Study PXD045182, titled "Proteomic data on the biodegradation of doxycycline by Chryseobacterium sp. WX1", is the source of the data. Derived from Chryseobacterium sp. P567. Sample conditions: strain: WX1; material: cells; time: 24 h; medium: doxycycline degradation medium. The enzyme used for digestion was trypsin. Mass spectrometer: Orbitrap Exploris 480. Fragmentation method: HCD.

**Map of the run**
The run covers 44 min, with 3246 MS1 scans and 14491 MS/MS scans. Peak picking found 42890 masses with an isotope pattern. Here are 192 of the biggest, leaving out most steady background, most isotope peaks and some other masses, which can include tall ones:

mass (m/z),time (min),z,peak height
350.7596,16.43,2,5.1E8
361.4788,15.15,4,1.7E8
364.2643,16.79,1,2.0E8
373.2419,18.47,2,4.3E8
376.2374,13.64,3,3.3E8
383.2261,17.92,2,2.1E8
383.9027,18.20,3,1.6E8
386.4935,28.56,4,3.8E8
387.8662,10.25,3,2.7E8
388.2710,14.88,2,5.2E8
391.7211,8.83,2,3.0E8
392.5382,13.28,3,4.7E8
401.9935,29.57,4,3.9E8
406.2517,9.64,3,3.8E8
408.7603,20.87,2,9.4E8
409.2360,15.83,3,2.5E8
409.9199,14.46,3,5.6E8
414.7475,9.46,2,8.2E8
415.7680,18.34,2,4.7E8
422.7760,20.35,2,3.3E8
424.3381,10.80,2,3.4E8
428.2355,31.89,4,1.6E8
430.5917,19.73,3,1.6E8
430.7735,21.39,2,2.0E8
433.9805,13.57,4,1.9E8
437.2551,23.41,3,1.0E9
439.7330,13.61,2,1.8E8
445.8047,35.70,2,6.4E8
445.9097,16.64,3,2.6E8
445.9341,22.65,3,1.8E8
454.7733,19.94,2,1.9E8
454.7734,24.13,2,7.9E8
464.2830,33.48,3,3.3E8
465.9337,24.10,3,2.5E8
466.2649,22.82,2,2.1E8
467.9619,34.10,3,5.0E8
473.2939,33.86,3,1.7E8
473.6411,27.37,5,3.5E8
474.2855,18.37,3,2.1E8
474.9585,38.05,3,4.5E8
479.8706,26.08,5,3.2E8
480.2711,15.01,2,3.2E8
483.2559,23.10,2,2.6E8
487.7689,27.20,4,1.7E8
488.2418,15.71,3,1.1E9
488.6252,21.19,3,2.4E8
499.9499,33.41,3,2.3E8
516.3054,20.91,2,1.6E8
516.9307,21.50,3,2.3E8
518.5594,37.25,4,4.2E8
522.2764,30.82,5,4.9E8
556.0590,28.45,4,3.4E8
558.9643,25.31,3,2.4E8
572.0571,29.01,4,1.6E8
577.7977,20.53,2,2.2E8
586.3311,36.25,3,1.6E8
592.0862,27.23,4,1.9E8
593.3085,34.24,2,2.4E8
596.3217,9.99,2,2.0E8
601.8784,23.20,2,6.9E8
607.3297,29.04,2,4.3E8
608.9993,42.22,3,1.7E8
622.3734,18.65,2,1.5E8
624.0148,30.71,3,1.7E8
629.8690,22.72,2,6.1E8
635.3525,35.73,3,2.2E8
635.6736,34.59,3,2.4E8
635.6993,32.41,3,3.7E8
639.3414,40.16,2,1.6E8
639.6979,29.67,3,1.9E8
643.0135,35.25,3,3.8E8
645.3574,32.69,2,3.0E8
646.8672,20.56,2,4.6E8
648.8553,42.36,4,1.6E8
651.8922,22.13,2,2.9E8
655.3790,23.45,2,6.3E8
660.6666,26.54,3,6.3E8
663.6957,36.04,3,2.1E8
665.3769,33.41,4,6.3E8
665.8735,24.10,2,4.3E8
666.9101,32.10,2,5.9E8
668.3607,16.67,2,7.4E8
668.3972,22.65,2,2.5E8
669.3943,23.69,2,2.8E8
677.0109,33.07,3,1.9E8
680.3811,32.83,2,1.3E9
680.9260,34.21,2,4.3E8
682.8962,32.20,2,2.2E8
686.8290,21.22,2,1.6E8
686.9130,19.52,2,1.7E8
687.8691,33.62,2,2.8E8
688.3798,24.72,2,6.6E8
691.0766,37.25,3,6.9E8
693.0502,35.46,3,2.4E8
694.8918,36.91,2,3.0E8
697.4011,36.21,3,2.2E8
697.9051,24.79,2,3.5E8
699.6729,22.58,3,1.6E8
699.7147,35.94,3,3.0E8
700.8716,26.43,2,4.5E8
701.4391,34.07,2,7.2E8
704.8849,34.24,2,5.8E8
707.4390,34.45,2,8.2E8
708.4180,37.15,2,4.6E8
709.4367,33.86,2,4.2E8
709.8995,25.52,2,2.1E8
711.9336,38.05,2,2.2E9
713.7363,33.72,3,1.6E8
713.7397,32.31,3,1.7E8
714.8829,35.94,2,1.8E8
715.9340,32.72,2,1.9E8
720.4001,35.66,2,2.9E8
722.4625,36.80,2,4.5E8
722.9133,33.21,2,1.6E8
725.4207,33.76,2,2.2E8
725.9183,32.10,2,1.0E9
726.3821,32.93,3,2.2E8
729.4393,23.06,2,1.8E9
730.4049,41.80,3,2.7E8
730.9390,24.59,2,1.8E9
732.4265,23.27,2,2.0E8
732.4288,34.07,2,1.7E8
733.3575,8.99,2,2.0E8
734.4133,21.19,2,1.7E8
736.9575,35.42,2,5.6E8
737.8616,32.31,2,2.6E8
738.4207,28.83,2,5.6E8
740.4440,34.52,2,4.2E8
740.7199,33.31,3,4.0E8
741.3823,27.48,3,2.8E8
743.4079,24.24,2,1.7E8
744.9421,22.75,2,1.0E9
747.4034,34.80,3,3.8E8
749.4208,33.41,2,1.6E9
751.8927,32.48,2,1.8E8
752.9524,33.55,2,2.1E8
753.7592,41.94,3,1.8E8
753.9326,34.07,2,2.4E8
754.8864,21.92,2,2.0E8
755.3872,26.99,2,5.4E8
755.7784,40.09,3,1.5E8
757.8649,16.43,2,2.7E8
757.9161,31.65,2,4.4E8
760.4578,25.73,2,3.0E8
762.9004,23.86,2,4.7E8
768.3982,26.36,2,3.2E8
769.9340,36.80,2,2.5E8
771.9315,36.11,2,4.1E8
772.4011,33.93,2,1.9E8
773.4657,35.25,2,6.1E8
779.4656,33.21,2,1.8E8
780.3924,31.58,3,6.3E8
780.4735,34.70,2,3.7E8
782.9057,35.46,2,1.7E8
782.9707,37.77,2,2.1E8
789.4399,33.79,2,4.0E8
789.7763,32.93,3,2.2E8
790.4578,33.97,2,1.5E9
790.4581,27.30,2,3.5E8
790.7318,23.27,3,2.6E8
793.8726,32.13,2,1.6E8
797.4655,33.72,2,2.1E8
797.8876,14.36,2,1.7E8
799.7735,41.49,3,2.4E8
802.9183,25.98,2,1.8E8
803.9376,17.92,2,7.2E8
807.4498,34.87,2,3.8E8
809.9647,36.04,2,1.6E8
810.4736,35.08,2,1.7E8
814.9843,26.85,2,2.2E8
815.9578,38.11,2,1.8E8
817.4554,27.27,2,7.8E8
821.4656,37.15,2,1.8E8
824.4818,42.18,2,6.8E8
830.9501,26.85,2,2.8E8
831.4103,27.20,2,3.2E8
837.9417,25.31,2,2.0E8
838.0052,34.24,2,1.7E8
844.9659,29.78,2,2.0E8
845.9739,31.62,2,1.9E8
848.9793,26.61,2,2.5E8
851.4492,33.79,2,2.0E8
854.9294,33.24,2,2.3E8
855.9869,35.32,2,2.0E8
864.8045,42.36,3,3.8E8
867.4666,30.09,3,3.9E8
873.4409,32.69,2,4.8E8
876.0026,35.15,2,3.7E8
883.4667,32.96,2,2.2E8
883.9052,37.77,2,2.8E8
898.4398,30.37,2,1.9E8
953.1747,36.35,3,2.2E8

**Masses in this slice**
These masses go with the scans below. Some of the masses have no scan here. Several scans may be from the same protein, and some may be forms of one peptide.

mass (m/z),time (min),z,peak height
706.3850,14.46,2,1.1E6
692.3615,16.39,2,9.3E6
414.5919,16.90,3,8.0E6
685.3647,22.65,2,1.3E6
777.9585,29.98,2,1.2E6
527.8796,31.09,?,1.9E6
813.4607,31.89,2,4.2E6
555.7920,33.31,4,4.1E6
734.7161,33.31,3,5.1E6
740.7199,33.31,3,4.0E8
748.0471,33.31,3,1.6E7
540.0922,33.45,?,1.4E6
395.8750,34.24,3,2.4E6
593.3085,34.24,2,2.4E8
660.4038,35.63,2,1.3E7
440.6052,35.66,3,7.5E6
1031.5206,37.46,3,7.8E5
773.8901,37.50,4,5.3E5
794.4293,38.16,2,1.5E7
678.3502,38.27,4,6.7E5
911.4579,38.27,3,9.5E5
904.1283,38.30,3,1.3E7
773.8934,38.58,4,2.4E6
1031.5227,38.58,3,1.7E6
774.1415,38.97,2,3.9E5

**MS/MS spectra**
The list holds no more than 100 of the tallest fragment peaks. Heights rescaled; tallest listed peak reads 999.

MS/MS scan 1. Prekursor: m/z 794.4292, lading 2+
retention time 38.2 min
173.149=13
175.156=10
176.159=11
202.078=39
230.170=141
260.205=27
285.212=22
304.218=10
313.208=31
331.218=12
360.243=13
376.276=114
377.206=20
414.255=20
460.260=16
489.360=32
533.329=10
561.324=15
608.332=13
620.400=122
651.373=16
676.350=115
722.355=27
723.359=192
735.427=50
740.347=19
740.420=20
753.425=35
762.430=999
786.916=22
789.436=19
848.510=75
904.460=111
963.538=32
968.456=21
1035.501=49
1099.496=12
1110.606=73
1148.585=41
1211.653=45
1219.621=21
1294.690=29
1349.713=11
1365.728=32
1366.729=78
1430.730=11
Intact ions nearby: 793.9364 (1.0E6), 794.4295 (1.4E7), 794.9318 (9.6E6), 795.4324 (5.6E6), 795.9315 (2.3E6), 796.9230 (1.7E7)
Identified fragments: y1 +K[TMT6plex] = 376.276; y2 +I = 489.360; y3 +M = 620.400; y4 +D = 735.427; y5 +I = 848.510; y6 +D = 963.538; y7 +F = 1110.606; y8 +T = 1211.653; b1 +[TMT6plex]-M[Oxidation] = 377.206; b4 +TFD = 740.347; b6 +ID = 968.456; b7 +M = 1099.496; b2-CH4SO = 414.255; b3-CH4SO = 561.324; b4-CH4SO = 676.350; b5-CH4SO = 789.436; b6-CH4SO = 904.460; b7-CH4SO = 1035.501; b8-CH4SO = 1148.585; precursor-CH4SO++ = 762.430; intact tag = 230.170
Putative peptide: [TMT6plex]-M[Oxidation]TFDIDMIK[TMT6plex]
Match confidence: 0.99
Source protein: Aconitate hydratase A (AOB46_09485, A0A0N0ZYA3, Chryseobacterium indologenes)

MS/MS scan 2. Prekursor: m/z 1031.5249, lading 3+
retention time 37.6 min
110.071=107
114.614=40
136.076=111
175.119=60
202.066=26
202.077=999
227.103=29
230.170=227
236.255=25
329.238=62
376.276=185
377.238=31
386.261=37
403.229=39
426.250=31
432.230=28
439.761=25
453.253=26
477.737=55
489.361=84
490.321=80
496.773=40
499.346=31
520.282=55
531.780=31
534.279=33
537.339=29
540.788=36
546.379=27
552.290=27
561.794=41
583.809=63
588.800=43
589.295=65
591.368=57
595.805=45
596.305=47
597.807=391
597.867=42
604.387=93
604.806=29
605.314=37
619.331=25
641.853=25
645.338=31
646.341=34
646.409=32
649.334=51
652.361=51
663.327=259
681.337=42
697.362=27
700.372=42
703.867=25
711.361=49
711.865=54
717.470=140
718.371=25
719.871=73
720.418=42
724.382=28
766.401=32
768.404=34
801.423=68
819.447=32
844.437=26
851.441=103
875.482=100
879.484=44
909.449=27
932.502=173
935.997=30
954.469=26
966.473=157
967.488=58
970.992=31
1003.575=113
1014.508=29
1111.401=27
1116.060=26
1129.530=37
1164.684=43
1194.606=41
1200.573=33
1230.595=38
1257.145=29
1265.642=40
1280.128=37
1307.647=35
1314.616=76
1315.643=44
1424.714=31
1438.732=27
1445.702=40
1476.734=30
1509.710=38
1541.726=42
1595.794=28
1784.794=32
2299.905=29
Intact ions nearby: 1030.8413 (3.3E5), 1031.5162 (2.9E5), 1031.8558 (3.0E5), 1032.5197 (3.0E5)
Identified fragments: y1 +K[TMT6plex] = 376.276; y2 +N = 490.321; y3 +T = 591.368; y4 +E = 720.418; y5 +M = 851.441; y6 +N[Deamidated] = 966.473; y7 +Y = 1129.530; y8 +A = 1200.573; y9 +N = 1314.616; y12 +GAV = 1541.726; b3 +[TMT6plex]-GHL = 537.339; b4 +D = 652.361; b5 +N = 766.401; b6 +I = 879.484; b8++ +SN = 540.788; b9 +N = 1194.606; b9++ = 597.807; b10++ +M = 663.327; b11 +L = 1438.732; b11++ = 719.871; b8-H2O++ = 531.780; b9-H2O++ = 588.800; b9-NH3++ = 589.295; b10-H2O = 1307.647; b11-NH3++ = 711.361; imm H = 110.071; imm Y = 136.076; intact tag = 230.170; b11-NH3++ iso1 = 711.865
Putative peptide: [TMT6plex]-GHLDNISNNMLIGAVNAYN[Deamidated]METNK[TMT6plex]
Match confidence: 0.99
Source protein: Aconitate hydratase A (AOB46_09485, A0A0N0ZYA3, Chryseobacterium indologenes)

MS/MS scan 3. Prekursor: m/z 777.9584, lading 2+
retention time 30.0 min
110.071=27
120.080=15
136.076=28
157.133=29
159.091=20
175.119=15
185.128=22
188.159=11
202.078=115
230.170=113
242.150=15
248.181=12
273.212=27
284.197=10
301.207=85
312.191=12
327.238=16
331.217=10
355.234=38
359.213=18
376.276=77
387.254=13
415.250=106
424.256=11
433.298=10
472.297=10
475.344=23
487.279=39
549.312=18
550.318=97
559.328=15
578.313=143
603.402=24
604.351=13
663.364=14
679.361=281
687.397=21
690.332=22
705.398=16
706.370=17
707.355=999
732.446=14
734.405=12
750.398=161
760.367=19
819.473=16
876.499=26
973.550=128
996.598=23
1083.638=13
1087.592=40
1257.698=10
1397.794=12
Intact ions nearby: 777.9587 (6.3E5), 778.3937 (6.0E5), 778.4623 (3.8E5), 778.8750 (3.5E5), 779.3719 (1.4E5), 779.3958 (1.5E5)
Identified fragments: y1 +K[TMT6plex] = 376.276; y2 +V = 475.344; y3 +Q = 603.402; y4 +E = 732.446; y5 +S = 819.473; y6 +G = 876.499; y7 +P = 973.550; y7++ = 487.279; y8 +N = 1087.592; y10 +GI = 1257.698; b2 +AI = 185.128; b4 +LG = 355.234; a2 = 157.133; a4 = 327.238; intact tag = 230.170
Putative peptide: AILGINPGSEQVK[TMT6plex]
Match confidence: 0.99
Source protein: Aconitate hydratase A (AOB46_09485, A0A0N0ZYA3, Chryseobacterium indologenes)

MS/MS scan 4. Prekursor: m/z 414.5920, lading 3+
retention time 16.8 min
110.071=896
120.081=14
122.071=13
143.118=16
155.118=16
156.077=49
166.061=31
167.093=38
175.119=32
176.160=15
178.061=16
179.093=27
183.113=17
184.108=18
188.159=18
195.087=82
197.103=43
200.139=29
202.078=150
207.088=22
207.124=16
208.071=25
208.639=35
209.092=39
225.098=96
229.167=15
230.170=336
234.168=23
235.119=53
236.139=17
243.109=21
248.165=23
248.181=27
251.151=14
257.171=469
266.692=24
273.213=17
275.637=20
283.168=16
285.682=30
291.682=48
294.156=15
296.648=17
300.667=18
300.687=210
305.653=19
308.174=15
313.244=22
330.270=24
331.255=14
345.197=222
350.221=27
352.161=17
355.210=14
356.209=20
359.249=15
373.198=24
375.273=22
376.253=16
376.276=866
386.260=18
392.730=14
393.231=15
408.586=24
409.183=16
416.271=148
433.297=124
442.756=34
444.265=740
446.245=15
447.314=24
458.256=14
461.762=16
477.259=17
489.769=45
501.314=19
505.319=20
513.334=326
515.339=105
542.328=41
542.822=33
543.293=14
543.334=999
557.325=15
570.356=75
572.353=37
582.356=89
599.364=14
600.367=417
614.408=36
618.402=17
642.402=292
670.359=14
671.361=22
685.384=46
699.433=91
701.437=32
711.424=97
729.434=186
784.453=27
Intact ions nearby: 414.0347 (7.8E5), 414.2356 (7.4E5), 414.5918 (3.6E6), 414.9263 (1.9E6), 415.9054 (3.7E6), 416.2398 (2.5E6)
Identified fragments: y1 +K[TMT6plex] = 376.276; y2 +H = 513.334; y2++ = 257.171; y3 +S = 600.367; y3++ = 300.687; y4 +V = 699.433; y4++ = 350.221; b3 +[TMT6plex]-ELA = 543.334; b4 +V = 642.402; b5 +S = 729.434; y1-NH3 = 359.249; y3-H2O = 582.356; y3-H2O++ = 291.682; b5-H2O = 711.424; a3 = 515.339; a4 = 614.408; a5 = 701.437; precursor-H2O+++ = 408.586; SH-CO internal = 197.103; SH-H2O internal = 207.088; SH internal = 225.098; imm H = 110.071; intact tag = 230.170
Putative peptide: [TMT6plex]-ELAVSHK[TMT6plex]
Match confidence: 0.75
Source protein: AraC family transcriptional regulator (EU348_21130, A0A411DT19, Chryseobacterium indologenes), if the peptide is right

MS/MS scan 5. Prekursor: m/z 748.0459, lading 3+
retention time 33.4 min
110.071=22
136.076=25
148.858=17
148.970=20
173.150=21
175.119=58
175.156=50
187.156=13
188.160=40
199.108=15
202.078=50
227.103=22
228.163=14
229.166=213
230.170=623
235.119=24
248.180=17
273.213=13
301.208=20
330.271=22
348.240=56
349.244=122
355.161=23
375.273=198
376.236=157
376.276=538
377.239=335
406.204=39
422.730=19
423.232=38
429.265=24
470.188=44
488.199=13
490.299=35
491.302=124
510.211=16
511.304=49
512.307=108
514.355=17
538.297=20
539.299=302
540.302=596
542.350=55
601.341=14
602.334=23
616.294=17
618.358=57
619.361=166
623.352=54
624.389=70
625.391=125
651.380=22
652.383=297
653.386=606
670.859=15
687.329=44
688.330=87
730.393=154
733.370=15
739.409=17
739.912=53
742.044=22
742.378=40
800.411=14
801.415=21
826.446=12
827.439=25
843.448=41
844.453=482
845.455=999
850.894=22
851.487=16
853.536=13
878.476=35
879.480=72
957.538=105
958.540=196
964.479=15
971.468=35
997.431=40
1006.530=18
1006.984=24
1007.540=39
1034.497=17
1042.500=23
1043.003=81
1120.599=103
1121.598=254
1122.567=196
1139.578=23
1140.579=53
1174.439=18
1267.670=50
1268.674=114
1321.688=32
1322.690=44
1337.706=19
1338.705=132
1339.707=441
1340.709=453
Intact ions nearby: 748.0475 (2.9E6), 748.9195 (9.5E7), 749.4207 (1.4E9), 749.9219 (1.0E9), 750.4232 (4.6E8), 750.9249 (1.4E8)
Identified fragments: none
Putative peptide: unassigned

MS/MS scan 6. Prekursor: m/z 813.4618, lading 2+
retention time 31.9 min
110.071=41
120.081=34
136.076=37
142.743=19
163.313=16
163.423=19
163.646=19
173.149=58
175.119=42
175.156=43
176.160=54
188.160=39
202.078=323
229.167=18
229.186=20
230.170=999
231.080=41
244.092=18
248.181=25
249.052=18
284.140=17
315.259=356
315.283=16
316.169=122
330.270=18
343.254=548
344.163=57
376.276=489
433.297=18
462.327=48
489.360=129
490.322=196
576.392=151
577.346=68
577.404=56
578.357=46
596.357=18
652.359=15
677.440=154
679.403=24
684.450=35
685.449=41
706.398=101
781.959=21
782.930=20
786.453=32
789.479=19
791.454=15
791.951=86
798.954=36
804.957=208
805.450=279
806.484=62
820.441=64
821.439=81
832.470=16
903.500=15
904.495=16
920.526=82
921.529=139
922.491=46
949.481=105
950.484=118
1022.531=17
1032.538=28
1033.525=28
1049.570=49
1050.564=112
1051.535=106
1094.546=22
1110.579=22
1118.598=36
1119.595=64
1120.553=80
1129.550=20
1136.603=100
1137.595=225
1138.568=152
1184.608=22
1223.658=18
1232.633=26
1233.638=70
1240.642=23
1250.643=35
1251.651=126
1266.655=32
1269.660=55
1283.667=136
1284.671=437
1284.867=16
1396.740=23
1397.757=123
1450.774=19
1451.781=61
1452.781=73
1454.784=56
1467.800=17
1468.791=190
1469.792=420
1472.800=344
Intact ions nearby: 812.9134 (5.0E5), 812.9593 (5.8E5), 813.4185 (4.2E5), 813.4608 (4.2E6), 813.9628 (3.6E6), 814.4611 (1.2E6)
Identified fragments: y1 +K[TMT6plex] = 376.276; y2 +I = 489.360; y3 +S = 576.392; y4 +T = 677.440; y5 +E = 806.484; y6 +N = 920.526; y7 +E = 1049.570; y8 +S = 1136.603; y9 +F = 1283.667; b1 +[TMT6plex]-I = 343.254; b2 +F = 490.322; b4 +SE = 706.398; b5 +N = 820.441; b6 +E = 949.481; b9 +TSI = 1250.643; y6-NH3 = 903.500; y8-H2O = 1118.598; b9-H2O = 1232.633; a1 = 315.259; a2 = 462.327; imm F = 120.081; intact tag = 230.170; y6-NH3 iso1 = 904.495; b6 iso1 = 950.484
Putative peptide: [TMT6plex]-IFSENETSIK[TMT6plex]
Match confidence: 0.99
Source protein: N-acetyltransferase (EU348_02720, A0A411DIC6, Chryseobacterium indologenes)

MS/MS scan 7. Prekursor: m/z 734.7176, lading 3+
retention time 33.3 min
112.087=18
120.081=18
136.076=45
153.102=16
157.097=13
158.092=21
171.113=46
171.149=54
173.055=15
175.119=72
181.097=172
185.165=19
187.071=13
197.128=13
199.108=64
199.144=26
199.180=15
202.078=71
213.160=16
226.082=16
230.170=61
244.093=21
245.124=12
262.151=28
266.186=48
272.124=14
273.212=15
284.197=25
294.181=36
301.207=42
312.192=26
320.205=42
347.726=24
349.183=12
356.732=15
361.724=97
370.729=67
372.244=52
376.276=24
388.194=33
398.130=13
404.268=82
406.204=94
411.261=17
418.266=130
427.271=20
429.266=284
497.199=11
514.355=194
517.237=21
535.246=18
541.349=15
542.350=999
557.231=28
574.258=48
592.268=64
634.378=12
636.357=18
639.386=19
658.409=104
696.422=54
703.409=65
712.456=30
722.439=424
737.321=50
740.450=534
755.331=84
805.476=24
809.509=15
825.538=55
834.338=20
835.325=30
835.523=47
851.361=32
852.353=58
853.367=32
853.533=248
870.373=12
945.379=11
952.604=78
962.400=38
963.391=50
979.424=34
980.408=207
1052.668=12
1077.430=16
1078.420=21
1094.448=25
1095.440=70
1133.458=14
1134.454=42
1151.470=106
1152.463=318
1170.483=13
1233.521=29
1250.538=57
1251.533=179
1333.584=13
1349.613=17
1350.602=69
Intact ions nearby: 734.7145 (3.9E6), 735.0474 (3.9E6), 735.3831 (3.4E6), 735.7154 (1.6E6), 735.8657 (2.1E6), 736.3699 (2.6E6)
Identified fragments: none
Putative peptide: unidentified

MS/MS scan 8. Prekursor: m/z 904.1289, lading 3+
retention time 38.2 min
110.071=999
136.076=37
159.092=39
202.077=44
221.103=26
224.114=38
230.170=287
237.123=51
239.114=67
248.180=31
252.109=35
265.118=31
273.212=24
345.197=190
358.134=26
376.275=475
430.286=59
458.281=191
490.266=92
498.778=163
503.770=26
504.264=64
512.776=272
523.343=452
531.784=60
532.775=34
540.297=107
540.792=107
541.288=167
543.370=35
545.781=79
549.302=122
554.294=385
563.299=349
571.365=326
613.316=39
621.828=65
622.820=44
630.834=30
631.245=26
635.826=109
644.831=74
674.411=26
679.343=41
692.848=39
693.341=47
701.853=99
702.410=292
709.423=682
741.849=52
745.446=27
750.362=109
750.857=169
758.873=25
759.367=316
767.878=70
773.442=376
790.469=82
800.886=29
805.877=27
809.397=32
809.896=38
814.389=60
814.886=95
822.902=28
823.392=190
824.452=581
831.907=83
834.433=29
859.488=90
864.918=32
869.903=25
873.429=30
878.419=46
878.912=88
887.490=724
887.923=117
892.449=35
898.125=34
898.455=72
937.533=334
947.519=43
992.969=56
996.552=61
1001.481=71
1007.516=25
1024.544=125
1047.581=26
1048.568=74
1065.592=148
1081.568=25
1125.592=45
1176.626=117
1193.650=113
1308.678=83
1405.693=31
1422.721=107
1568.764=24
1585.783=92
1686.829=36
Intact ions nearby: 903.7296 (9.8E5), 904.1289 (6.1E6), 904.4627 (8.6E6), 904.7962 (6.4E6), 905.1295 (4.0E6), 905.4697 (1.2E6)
Identified fragments: y1 +K[TMT6plex] = 376.275; y2 +F = 523.343; y3 +W = 709.423; y4 +D = 824.452; y5 +I = 937.533; y6 +Q = 1065.592; y7 +Q = 1193.650; y8 +D = 1308.678; y9 +N = 1422.721; y10 +Y = 1585.783; y11 +T = 1686.829; b1 +[TMT6plex]-D = 345.197; b2 +I = 458.281; b3 +I = 571.365; b4 +M = 702.410; b5 +A = 773.442; b6 +N = 887.490; b7 +H = 1024.544; b7++ = 512.776; b8 +T = 1125.592; b8++ = 563.299; b9++ +Y = 644.831; b10++ +N = 701.853; b11++ +D = 759.367; b12++ +Q = 823.392; b15++ +QID = 1001.481; y6-H2O = 1047.581; y6-NH3 = 1048.568; y7-NH3 = 1176.626; y9-NH3 = 1405.693; y10-NH3 = 1568.764; b7-NH3 = 1007.516; b7-H2O++ = 503.770; b7-NH3++ = 504.264; b8-H2O++ = 554.294; b9-H2O++ = 635.826; b10-H2O++ = 692.848; b10-NH3++ = 693.341; b11-H2O++ = 750.362; b11-NH3++ = 750.857; b12-H2O++ = 814.389; b12-NH3++ = 814.886; b13-H2O++ = 878.419; b13-NH3++ = 878.912; b15-NH3++ = 992.969; a2 = 430.286; a3 = 543.370; a4 = 674.411; a5 = 745.446; a6 = 859.488; a7 = 996.552; precursor-H2O+++ = 898.125; precursor-NH3+++ = 898.455; HT-H2O internal = 221.103; NH-CO internal = 224.114; TY-CO internal = 237.123; HT internal = 239.114; NH internal = 252.109; TY internal = 265.118; NDQ internal = 358.134; imm H = 110.071; imm Y = 136.076; imm W = 159.092; intact tag = 230.170
Putative peptide: [TMT6plex]-DIIMANHTYNDQQIDWFK[TMT6plex]
Match confidence: 0.99
Source protein: Aconitate hydratase A (AOB46_09485, A0A0N0ZYA3, Chryseobacterium indologenes)

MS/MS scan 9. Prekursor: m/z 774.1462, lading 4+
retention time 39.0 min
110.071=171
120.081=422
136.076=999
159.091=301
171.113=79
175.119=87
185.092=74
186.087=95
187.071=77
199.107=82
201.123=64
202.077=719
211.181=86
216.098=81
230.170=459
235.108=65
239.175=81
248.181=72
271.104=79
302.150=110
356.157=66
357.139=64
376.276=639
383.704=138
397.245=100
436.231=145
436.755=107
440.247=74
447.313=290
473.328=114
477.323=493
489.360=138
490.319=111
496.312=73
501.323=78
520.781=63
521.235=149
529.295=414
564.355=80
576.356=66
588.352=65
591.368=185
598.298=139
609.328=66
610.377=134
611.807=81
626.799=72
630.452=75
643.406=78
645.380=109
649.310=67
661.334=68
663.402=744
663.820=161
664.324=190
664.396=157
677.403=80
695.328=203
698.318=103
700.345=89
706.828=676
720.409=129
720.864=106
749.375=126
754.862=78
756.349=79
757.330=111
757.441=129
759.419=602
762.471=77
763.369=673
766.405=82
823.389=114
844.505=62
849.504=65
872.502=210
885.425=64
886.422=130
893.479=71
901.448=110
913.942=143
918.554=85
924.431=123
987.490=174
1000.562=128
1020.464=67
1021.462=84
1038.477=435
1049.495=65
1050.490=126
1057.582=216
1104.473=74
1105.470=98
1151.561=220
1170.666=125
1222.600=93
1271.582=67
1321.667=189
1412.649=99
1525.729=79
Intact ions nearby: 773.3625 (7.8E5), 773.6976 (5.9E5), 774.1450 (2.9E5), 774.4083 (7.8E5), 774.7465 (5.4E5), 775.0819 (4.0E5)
Identified fragments: y1 +K[TMT6plex] = 376.276; y2 +N = 490.319; y3 +T = 591.368; y4 +E = 720.409; b5 = 766.405; b5++ = 383.704; b6++ +I = 440.247; b9++ +SN[Deamidated]N = 598.298; b10++ +M = 663.820; b5-NH3 = 749.375; imm H = 110.071; imm Y = 136.076; intact tag = 230.170; b10++ iso1 = 664.324
Putative peptide: [TMT6plex]-GHLDNISN[Deamidated]NMLIGAVNAYNMETNK[TMT6plex] with an M+1 precursor
Match confidence: 0.35
Alternative assignments: [TMT6plex]-GHLDNISNN[Deamidated]MLIGAVNAYNMETNK[TMT6plex] with an M+1 precursor (prob. 0.35)
Source protein: Aconitate hydratase A (AOB46_09485, A0A0N0ZYA3, Chryseobacterium indologenes), if the peptide is right

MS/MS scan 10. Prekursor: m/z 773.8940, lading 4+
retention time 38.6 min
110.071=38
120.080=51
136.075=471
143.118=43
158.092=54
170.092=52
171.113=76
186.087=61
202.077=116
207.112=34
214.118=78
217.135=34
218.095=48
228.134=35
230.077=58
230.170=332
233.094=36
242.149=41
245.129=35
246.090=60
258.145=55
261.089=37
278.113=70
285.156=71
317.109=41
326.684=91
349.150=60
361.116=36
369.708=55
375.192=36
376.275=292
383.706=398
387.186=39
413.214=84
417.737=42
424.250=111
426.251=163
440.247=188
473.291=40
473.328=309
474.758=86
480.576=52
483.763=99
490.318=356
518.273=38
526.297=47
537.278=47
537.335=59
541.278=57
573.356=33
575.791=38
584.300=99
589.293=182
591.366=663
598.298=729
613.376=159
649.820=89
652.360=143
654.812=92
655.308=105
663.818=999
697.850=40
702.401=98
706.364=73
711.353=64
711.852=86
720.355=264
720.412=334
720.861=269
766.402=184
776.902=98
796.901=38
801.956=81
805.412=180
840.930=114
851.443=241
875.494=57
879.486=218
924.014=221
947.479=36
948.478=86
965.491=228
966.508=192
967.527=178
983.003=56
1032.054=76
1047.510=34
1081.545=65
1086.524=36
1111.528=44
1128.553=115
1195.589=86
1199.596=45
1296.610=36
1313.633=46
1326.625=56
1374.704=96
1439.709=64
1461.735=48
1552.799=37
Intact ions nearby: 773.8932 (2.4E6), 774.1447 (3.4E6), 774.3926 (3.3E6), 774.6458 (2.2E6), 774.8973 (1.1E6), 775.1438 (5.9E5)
The same neutral mass as scan 2, in a different charge state. A modification may sit on another residue here, which would move the fragments between the two sites. Recurring here: that scan's b4, b5, b6, y1, y2, y3, y4 and y5.
Identified fragments: y1 +K[TMT6plex] = 376.275; y2 +N = 490.318; y3 +T = 591.366; y4 +E = 720.412; y5 +M = 851.443; y6 +N = 965.491; y7 +Y = 1128.553; y8 +A = 1199.596; y9 +N = 1313.633; b2 +[TMT6plex]-GH = 424.250; b3 +L = 537.335; b4 +D = 652.360; b4++ = 326.684; b5 +N = 766.402; b5++ = 383.706; b6 +I = 879.486; b6++ = 440.247; b7++ +S = 483.763; b8 +N[Deamidated] = 1081.545; b8++ = 541.278; b9 +N = 1195.589; b9++ = 598.298; b10 +M = 1326.625; b10++ = 663.818; b11 +L = 1439.709; b11++ = 720.355; b12 +I = 1552.799; b12++ = 776.902; b13++ +G = 805.412; b14++ +A = 840.930; b16++ +VN = 947.479; b17++ +A = 983.003; y2-NH3 = 473.291; y3-H2O = 573.356; y4-H2O = 702.401; y7-NH3 = 1111.528; y9-NH3 = 1296.610; y10-H2O++ = 697.850; b5-NH3++ = 375.192; b7-H2O++ = 474.758; b9-H2O++ = 589.293; b10-H2O++ = 654.812; b10-NH3++ = 655.308; b11-H2O++ = 711.353; b11-NH3++ = 711.852; b13-NH3++ = 796.901; IG-CO internal = 143.118; NA-CO internal = 158.092; IG internal = 171.113; NA internal = 186.087; VN internal = 214.118; ML-CO internal = 217.135; NM-CO internal = 218.095; NI internal = 228.134; DN internal = 230.077; ME-CO internal = 233.094; IGA internal = 242.149; ML internal = 245.129; NM internal = 246.090; ME internal = 261.089; YN internal = 278.113; AVN internal = 285.156; SN[Deamidated]N internal = 317.109; NAY internal = 349.150; N[Deamidated]NM internal = 361.116; imm H = 110.071; imm Y = 136.075; intact tag = 230.170; b11++ iso1 = 720.861
Putative peptide: [TMT6plex]-GHLDNISN[Deamidated]NMLIGAVNAYNMETNK[TMT6plex]
Match confidence: 0.98
Source protein: Aconitate hydratase A (AOB46_09485, A0A0N0ZYA3, Chryseobacterium indologenes)

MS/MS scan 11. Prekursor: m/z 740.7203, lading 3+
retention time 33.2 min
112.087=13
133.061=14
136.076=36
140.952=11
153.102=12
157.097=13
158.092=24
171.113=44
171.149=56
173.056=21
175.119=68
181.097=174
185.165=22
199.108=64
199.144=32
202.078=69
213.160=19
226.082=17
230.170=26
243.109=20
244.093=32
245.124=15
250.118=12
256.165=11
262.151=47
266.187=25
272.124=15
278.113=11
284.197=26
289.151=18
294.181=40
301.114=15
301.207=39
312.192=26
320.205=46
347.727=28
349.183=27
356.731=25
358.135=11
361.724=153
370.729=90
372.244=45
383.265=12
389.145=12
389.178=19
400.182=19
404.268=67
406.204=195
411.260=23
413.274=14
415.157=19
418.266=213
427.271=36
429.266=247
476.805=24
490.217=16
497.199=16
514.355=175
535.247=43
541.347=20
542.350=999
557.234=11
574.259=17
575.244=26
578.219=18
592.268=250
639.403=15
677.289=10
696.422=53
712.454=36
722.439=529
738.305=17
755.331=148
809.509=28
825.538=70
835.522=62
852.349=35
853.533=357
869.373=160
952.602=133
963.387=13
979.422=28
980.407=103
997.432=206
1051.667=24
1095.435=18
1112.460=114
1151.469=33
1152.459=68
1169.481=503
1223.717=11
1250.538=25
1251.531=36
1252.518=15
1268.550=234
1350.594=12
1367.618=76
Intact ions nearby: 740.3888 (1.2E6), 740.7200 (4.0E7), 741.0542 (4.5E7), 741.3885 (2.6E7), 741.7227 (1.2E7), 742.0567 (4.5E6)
Identified fragments: y1 +R = 175.119; y2 +S = 262.151; y3 +S = 349.183; y4 +G = 406.204; y5 +E = 535.247; y6 +G = 592.268; y7 +Y = 755.331; y8 +N = 869.373; y9 +Q = 997.432; y10 +D = 1112.460; y11 +G = 1169.481; y12 +V = 1268.550; y13 +V = 1367.618; b1 +[TMT6plex]-A = 301.207; b2 +A = 372.244; b3 +G = 429.266; b4 +I = 542.350; b5 +P = 639.403; b7 +TI = 853.533; b8 +V = 952.602; b9 +V = 1051.667; b11 +GD = 1223.717; y1-NH3 = 158.092; y2-NH3 = 245.124; y4-NH3 = 389.178; y6-H2O = 574.259; y6-NH3 = 575.244; y7-NH3 = 738.305; y8-NH3 = 852.349; y9-H2O = 979.422; y9-NH3 = 980.407; y9-H2O++ = 490.217; y10-NH3 = 1095.435; y11-H2O = 1151.469; y11-NH3 = 1152.459; y12-H2O = 1250.538; y12-NH3 = 1251.531; y13-NH3 = 1350.594; b6-H2O = 722.439; b7-H2O = 835.522; a4 = 514.355; a7 = 825.538; VG internal = 157.097; GI internal = 171.113; VV-CO internal = 171.149; GD internal = 173.056; PT-H2O internal = 181.097; IV-CO internal = 185.165; PT internal = 199.108; VV internal = 199.144; IV internal = 213.160; QN internal = 243.109; DQ internal = 244.093; NY-CO internal = 250.118; VVG internal = 256.165; VGD internal = 272.124; NY internal = 278.113; IPT-H2O internal = 294.181; GDQ internal = 301.114; IPT internal = 312.192; DQN internal = 358.135; VGDQ internal = 400.182; PTIV internal = 411.260; TIVV internal = 413.274; GDQN internal = 415.157; imm R-NH3 = 112.087; imm Y = 136.076; intact tag = 230.170
Putative peptide: [TMT6plex]-AAGIPTIVVGDQNYGEGSSR
Match confidence: 0.99
Source protein: Aconitate hydratase A (AOB46_09485, A0A0N0ZYA3, Chryseobacterium indologenes)

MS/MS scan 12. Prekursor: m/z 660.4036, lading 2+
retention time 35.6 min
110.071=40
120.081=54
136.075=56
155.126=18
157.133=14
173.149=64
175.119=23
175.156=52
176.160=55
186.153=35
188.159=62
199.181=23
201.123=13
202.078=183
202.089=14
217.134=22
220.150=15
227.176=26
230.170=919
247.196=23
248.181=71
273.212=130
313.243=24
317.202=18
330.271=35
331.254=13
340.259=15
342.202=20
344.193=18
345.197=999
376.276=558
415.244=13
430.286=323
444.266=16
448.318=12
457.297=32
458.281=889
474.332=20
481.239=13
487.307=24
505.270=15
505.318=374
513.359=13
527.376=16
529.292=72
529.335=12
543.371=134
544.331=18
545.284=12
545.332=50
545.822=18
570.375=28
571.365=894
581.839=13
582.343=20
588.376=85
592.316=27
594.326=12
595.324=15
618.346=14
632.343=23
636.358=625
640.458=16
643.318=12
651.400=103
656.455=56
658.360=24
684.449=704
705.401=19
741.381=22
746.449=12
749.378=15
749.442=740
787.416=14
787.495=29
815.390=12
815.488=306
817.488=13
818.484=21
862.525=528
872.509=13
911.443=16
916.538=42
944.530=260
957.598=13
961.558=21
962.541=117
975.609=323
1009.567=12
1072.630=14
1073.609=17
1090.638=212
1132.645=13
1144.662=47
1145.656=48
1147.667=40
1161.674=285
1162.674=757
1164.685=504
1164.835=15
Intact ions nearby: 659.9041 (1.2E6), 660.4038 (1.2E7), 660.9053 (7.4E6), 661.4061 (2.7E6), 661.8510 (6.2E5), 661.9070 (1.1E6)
Identified fragments: y1 +K[TMT6plex] = 376.276; y2 +E = 505.318; y3 +M = 636.358; y4 +L = 749.442; y5 +I = 862.525; y6 +I = 975.609; b1 +[TMT6plex]-D = 345.197; b2 +I = 458.281; b3 +I = 571.365; b4 +L = 684.449; b5 +M = 815.488; b6 +E = 944.530; y2-H2O = 487.307; y3-H2O = 618.346; y6-H2O = 957.598; a1 = 317.202; a2 = 430.286; a3 = 543.371; a4 = 656.455; a5 = 787.495; a6 = 916.538; precursor-H2O++ = 651.400; II-CO internal = 199.181; II internal = 227.176; IIL internal = 340.259; intact tag = 230.170
Putative peptide: [TMT6plex]-DIILMEK[TMT6plex]
Match confidence: 0.90
Source protein: N-acetyltransferase (EU348_02720, A0A411DIC6, Chryseobacterium indologenes)

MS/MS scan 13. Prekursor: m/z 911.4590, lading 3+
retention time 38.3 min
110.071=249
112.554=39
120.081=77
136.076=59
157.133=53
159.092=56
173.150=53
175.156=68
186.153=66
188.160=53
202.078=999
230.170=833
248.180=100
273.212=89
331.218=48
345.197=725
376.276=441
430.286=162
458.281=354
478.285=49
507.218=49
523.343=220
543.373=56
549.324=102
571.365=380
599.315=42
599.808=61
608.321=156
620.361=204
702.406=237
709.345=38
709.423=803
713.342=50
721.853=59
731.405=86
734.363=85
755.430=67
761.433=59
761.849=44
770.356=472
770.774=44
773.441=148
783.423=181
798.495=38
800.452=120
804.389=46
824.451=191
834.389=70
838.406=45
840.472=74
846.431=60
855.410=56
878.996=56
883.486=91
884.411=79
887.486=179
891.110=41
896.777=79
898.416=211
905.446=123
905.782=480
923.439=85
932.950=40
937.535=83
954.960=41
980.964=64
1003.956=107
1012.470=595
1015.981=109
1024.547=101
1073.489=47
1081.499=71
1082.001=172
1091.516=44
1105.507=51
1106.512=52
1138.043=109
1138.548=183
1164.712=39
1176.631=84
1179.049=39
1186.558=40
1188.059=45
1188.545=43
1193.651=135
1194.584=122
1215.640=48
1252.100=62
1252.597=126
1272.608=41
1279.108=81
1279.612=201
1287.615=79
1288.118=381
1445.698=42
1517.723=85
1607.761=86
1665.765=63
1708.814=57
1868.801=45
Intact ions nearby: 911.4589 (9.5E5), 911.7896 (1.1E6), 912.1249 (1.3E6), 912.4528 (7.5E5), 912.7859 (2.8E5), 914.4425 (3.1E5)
Compared with scan 8, the neutral mass is about 21.99 Da heavier. Recurring here: that scan's b6, b7, y1, y2, y3, y4, y5 and y7. Shifted by that mass, divided by the ion's charge: that scan's b11++ to 770.356, b12++ to 834.389, b15++ to 1012.470, y10 to 1607.761, y11 to 1708.814.
Identified fragments: y1 +K[TMT6plex] = 376.276; y2 +F = 523.343; y3 +W = 709.423; y4 +D = 824.451; y5 +I = 937.535; y7 +QQ = 1193.651; y10 +YND[Cation:Na] = 1607.761; y10++ = 804.389; y11 +T = 1708.814; y12++ +H = 923.439; y14++ +AN = 1015.981; y15++ +M = 1081.499; y16++ +I = 1138.043; y17++ +I = 1194.584; b1 +[TMT6plex]-D = 345.197; b2 +I = 458.281; b3 +I = 571.365; b4 +M = 702.406; b5 +A = 773.441; b6 +N = 887.486; b7 +H = 1024.547; b11++ = 770.356; b12++ +Q = 834.389; b13++ +Q = 898.416; b14++ +I = 954.960; b15++ +D = 1012.470; b16++ +W = 1105.507; b17++ +F = 1179.049; y7-NH3 = 1176.631; b5-H2O = 755.430; b11-NH3++ = 761.849; b15-NH3++ = 1003.956; a2 = 430.286; a3 = 543.373; precursor-H2O+++ = 905.446; precursor-NH3+++ = 905.782; D[Cation:Na]QQI internal = 507.218; imm H = 110.071; imm F = 120.081; imm Y = 136.076; imm W = 159.092; intact tag = 230.170; y15++ iso1 = 1082.001; y16++ iso1 = 1138.548
Putative peptide: [TMT6plex]-DIIMANHTYNDQQIDWFK[TMT6plex] plus a sodium ion in place of a proton (+21.982 Da), site not determined
Match confidence: 0.90
Source protein: Aconitate hydratase A (AOB46_09485, A0A0N0ZYA3, Chryseobacterium indologenes)

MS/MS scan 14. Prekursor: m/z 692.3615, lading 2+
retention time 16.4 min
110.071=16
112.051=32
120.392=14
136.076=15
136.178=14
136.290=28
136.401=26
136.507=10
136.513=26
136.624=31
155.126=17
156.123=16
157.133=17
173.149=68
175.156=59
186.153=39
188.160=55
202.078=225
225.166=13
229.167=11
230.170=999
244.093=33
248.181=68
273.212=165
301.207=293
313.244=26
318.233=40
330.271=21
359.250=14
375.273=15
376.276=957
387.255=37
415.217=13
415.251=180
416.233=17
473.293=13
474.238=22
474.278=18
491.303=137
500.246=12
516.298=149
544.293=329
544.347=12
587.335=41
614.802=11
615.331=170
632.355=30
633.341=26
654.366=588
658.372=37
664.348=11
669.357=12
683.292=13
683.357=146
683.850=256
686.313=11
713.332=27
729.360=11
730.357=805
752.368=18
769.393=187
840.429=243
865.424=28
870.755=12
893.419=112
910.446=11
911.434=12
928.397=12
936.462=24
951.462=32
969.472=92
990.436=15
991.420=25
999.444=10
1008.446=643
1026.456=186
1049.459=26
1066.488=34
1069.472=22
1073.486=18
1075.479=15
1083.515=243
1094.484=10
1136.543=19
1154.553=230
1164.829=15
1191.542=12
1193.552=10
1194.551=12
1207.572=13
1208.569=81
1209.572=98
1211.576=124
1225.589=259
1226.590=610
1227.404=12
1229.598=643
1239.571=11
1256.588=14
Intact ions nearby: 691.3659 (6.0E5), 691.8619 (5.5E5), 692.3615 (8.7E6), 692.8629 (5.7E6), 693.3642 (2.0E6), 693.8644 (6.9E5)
Identified fragments: y1 +K[TMT6plex] = 376.276; y2 +D = 491.303; y3 +Y = 654.366; y4 +D = 769.393; y5 +A = 840.429; y6 +E = 969.472; y7 +N = 1083.515; b1 +[TMT6plex]-A = 301.207; b2 +N = 415.251; b3 +E = 544.293; b4 +A = 615.331; b5 +D = 730.357; b6 +Y = 893.419; b7 +D = 1008.446; y1-NH3 = 359.250; y2-H2O = 473.293; y2-NH3 = 474.278; y4-NH3 = 752.368; y6-H2O = 951.462; y7-NH3 = 1066.488; b5-NH3 = 713.332; b7-H2O = 990.436; b7-NH3 = 991.420; a1 = 273.212; a2 = 387.255; a3 = 516.298; a4 = 587.335; a6 = 865.424; precursor-H2O++ = 683.357; precursor-NH3++ = 683.850; NE internal = 244.093; imm Y = 136.076; intact tag = 230.170
Putative peptide: [TMT6plex]-ANEADYDK[TMT6plex]
Match confidence: 0.99
Source protein: Aconitate hydratase A (AOB46_09485, A0A0N0ZYA3, Chryseobacterium indologenes)

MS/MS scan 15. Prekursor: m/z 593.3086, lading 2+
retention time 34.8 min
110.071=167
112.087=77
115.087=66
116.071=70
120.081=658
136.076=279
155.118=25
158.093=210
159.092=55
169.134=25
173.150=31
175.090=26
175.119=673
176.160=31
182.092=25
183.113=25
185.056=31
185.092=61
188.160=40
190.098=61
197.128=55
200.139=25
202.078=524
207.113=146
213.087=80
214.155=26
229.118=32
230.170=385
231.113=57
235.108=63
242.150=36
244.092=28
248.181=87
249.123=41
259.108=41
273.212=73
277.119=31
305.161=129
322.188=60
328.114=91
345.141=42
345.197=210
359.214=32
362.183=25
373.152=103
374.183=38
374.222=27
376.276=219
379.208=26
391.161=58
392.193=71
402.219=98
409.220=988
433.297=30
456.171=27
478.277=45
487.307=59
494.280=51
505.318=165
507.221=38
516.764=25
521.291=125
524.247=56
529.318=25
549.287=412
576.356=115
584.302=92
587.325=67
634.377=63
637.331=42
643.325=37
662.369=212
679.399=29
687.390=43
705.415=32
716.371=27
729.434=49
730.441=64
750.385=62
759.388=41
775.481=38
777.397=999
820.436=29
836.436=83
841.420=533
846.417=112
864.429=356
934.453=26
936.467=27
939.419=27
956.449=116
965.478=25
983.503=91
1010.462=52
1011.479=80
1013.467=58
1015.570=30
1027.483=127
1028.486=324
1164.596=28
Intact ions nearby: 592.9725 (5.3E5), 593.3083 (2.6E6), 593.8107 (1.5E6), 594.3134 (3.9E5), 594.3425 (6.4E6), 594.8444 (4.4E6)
Identified fragments: y1 +R = 175.119; y2 +F = 322.188; y3 +S = 409.220; y4 +D = 524.247; y5 +L = 637.331; y7 +GF = 841.420; b1 +[TMT6plex]-D = 345.197; b2 +G = 402.219; b3 +F = 549.287; b4 +L = 662.369; b5 +D = 777.397; b6 +S = 864.429; y1-NH3 = 158.093; y2-NH3 = 305.161; y3-NH3 = 392.193; y4-NH3 = 507.221; b5-H2O = 759.388; b6-H2O = 846.417; a2 = 374.222; a3 = 521.291; a4 = 634.377; a6 = 836.436; precursor-H2O++ = 584.302; SF-CO internal = 207.113; LD internal = 229.118; SF internal = 235.108; imm R-NH3 = 112.087; imm F = 120.081; intact tag = 230.170
Putative peptide: [TMT6plex]-DGFLDSFR
Match confidence: 0.99
Source protein: Aconitate hydratase A (AOB46_09485, A0A0N0ZYA3, Chryseobacterium indologenes) (or a close relative)

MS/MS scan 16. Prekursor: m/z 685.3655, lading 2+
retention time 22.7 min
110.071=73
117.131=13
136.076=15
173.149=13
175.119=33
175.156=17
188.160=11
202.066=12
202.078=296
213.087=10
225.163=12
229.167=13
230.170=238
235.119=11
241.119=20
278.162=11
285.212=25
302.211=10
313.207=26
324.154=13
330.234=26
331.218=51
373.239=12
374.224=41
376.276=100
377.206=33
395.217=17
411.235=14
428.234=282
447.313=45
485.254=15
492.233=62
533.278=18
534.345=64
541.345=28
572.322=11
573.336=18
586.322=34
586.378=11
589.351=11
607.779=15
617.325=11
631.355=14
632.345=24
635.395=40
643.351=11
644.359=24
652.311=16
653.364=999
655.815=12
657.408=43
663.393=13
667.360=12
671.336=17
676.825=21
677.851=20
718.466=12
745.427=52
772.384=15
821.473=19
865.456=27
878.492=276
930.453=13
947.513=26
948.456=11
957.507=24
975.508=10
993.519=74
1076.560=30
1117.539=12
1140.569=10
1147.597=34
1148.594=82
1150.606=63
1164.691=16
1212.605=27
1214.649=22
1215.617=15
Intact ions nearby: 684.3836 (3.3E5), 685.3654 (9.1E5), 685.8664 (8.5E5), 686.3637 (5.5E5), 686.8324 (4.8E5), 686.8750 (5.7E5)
Identified fragments: y1 +K[TMT6plex] = 376.276; y2 +A = 447.313; y3 +S = 534.345; y4 +T = 635.395; y5 +W = 821.473; y6 +G = 878.492; y7 +N[Deamidated] = 993.519; b1 +[TMT6plex]-M[Oxidation] = 377.206; b2 +N[Deamidated] = 492.233; y7-H2O = 975.508; b2-CH4SO = 428.234; b3-CH4SO = 485.254; b4-CH4SO = 671.336; b5-CH4SO = 772.384; b7-CH4SO = 930.453; precursor-CH4SO++ = 653.364; intact tag = 230.170
Putative peptide: [TMT6plex]-M[Oxidation]N[Deamidated]GWTSAK[TMT6plex]
Match confidence: 0.90
Source protein: Aconitate hydratase A (AOB46_09485, A0A0N0ZYA3, Chryseobacterium indologenes)

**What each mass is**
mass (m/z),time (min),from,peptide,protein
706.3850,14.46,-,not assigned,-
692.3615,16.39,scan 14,[TMT6plex]-ANEADYDK[TMT6plex],Aconitate hydratase A (A0A0N0ZYA3)
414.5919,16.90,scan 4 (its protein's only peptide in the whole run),[TMT6plex]-ELAVSHK[TMT6plex] (uncertain),"AraC family transcriptional regulator (A0A411DT19), if the peptide is right (rests on one peptide)"
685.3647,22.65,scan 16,[TMT6plex]-M[Oxidation]N[Deamidated]GWTSAK[TMT6plex],Aconitate hydratase A (A0A0N0ZYA3)
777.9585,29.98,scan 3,AILGINPGSEQVK[TMT6plex],Aconitate hydratase A (A0A0N0ZYA3)
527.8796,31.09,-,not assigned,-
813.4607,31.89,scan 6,[TMT6plex]-IFSENETSIK[TMT6plex],N-acetyltransferase (A0A411DIC6)
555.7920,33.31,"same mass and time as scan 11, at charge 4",[TMT6plex]-AAGIPTIVVGDQNYGEGSSR,Aconitate hydratase A (A0A0N0ZYA3)
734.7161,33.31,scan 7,not assigned,-
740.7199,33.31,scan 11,[TMT6plex]-AAGIPTIVVGDQNYGEGSSR,Aconitate hydratase A (A0A0N0ZYA3)
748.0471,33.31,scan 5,not assigned,-
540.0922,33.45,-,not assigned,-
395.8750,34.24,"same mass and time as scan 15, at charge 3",[TMT6plex]-DGFLDSFR,Aconitate hydratase A (A0A0N0ZYA3) (or a close relative)
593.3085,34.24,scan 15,[TMT6plex]-DGFLDSFR,Aconitate hydratase A (A0A0N0ZYA3) (or a close relative)
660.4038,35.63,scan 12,[TMT6plex]-DIILMEK[TMT6plex],N-acetyltransferase (A0A411DIC6)
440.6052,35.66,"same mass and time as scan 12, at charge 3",[TMT6plex]-DIILMEK[TMT6plex],N-acetyltransferase (A0A411DIC6)
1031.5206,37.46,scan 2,[TMT6plex]-GHLDNISNNMLIGAVNAYN[Deamidated]METNK[TMT6plex],Aconitate hydratase A (A0A0N0ZYA3)
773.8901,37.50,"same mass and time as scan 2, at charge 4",[TMT6plex]-GHLDNISNNMLIGAVNAYN[Deamidated]METNK[TMT6plex],Aconitate hydratase A (A0A0N0ZYA3)
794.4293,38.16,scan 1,[TMT6plex]-M[Oxidation]TFDIDMIK[TMT6plex],Aconitate hydratase A (A0A0N0ZYA3)
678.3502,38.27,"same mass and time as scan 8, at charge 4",[TMT6plex]-DIIMANHTYNDQQIDWFK[TMT6plex],Aconitate hydratase A (A0A0N0ZYA3)
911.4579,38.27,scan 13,[TMT6plex]-DIIMANHTYNDQQIDWFK[TMT6plex] with a sodium ion in place of a proton (+21.982 Da); the site is not settled,Aconitate hydratase A (A0A0N0ZYA3)
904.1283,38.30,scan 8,[TMT6plex]-DIIMANHTYNDQQIDWFK[TMT6plex],Aconitate hydratase A (A0A0N0ZYA3)
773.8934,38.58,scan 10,[TMT6plex]-GHLDNISN[Deamidated]NMLIGAVNAYNMETNK[TMT6plex],Aconitate hydratase A (A0A0N0ZYA3)
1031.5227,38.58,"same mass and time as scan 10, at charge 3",[TMT6plex]-GHLDNISN[Deamidated]NMLIGAVNAYNMETNK[TMT6plex],Aconitate hydratase A (A0A0N0ZYA3)
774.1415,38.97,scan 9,[TMT6plex]-GHLDNISN[Deamidated]NMLIGAVNAYNMETNK[TMT6plex] with an M+1 precursor (only a guess),"Aconitate hydratase A (A0A0N0ZYA3), if the peptide is right"

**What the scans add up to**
- Scans 1, 2, 3, 8, 10, 11, 13, 14, 15 and 16: 8 peptides of Aconitate hydratase A (AOB46_09485, A0A0N0ZYA3, Chryseobacterium indologenes). These scans cover residues 1-9, 206-213, 386-398, 404-411, 583-606, 627-646, 685-692 and 725-742 of its 756 residues. 1 of the peptides could also come from a close relative. Scan 9 may belong here too.
- Scans 6 and 12: 2 peptides of N-acetyltransferase (EU348_02720, A0A411DIC6, Chryseobacterium indologenes). These scans cover residues 118-127 and 152-158 of its 163 residues.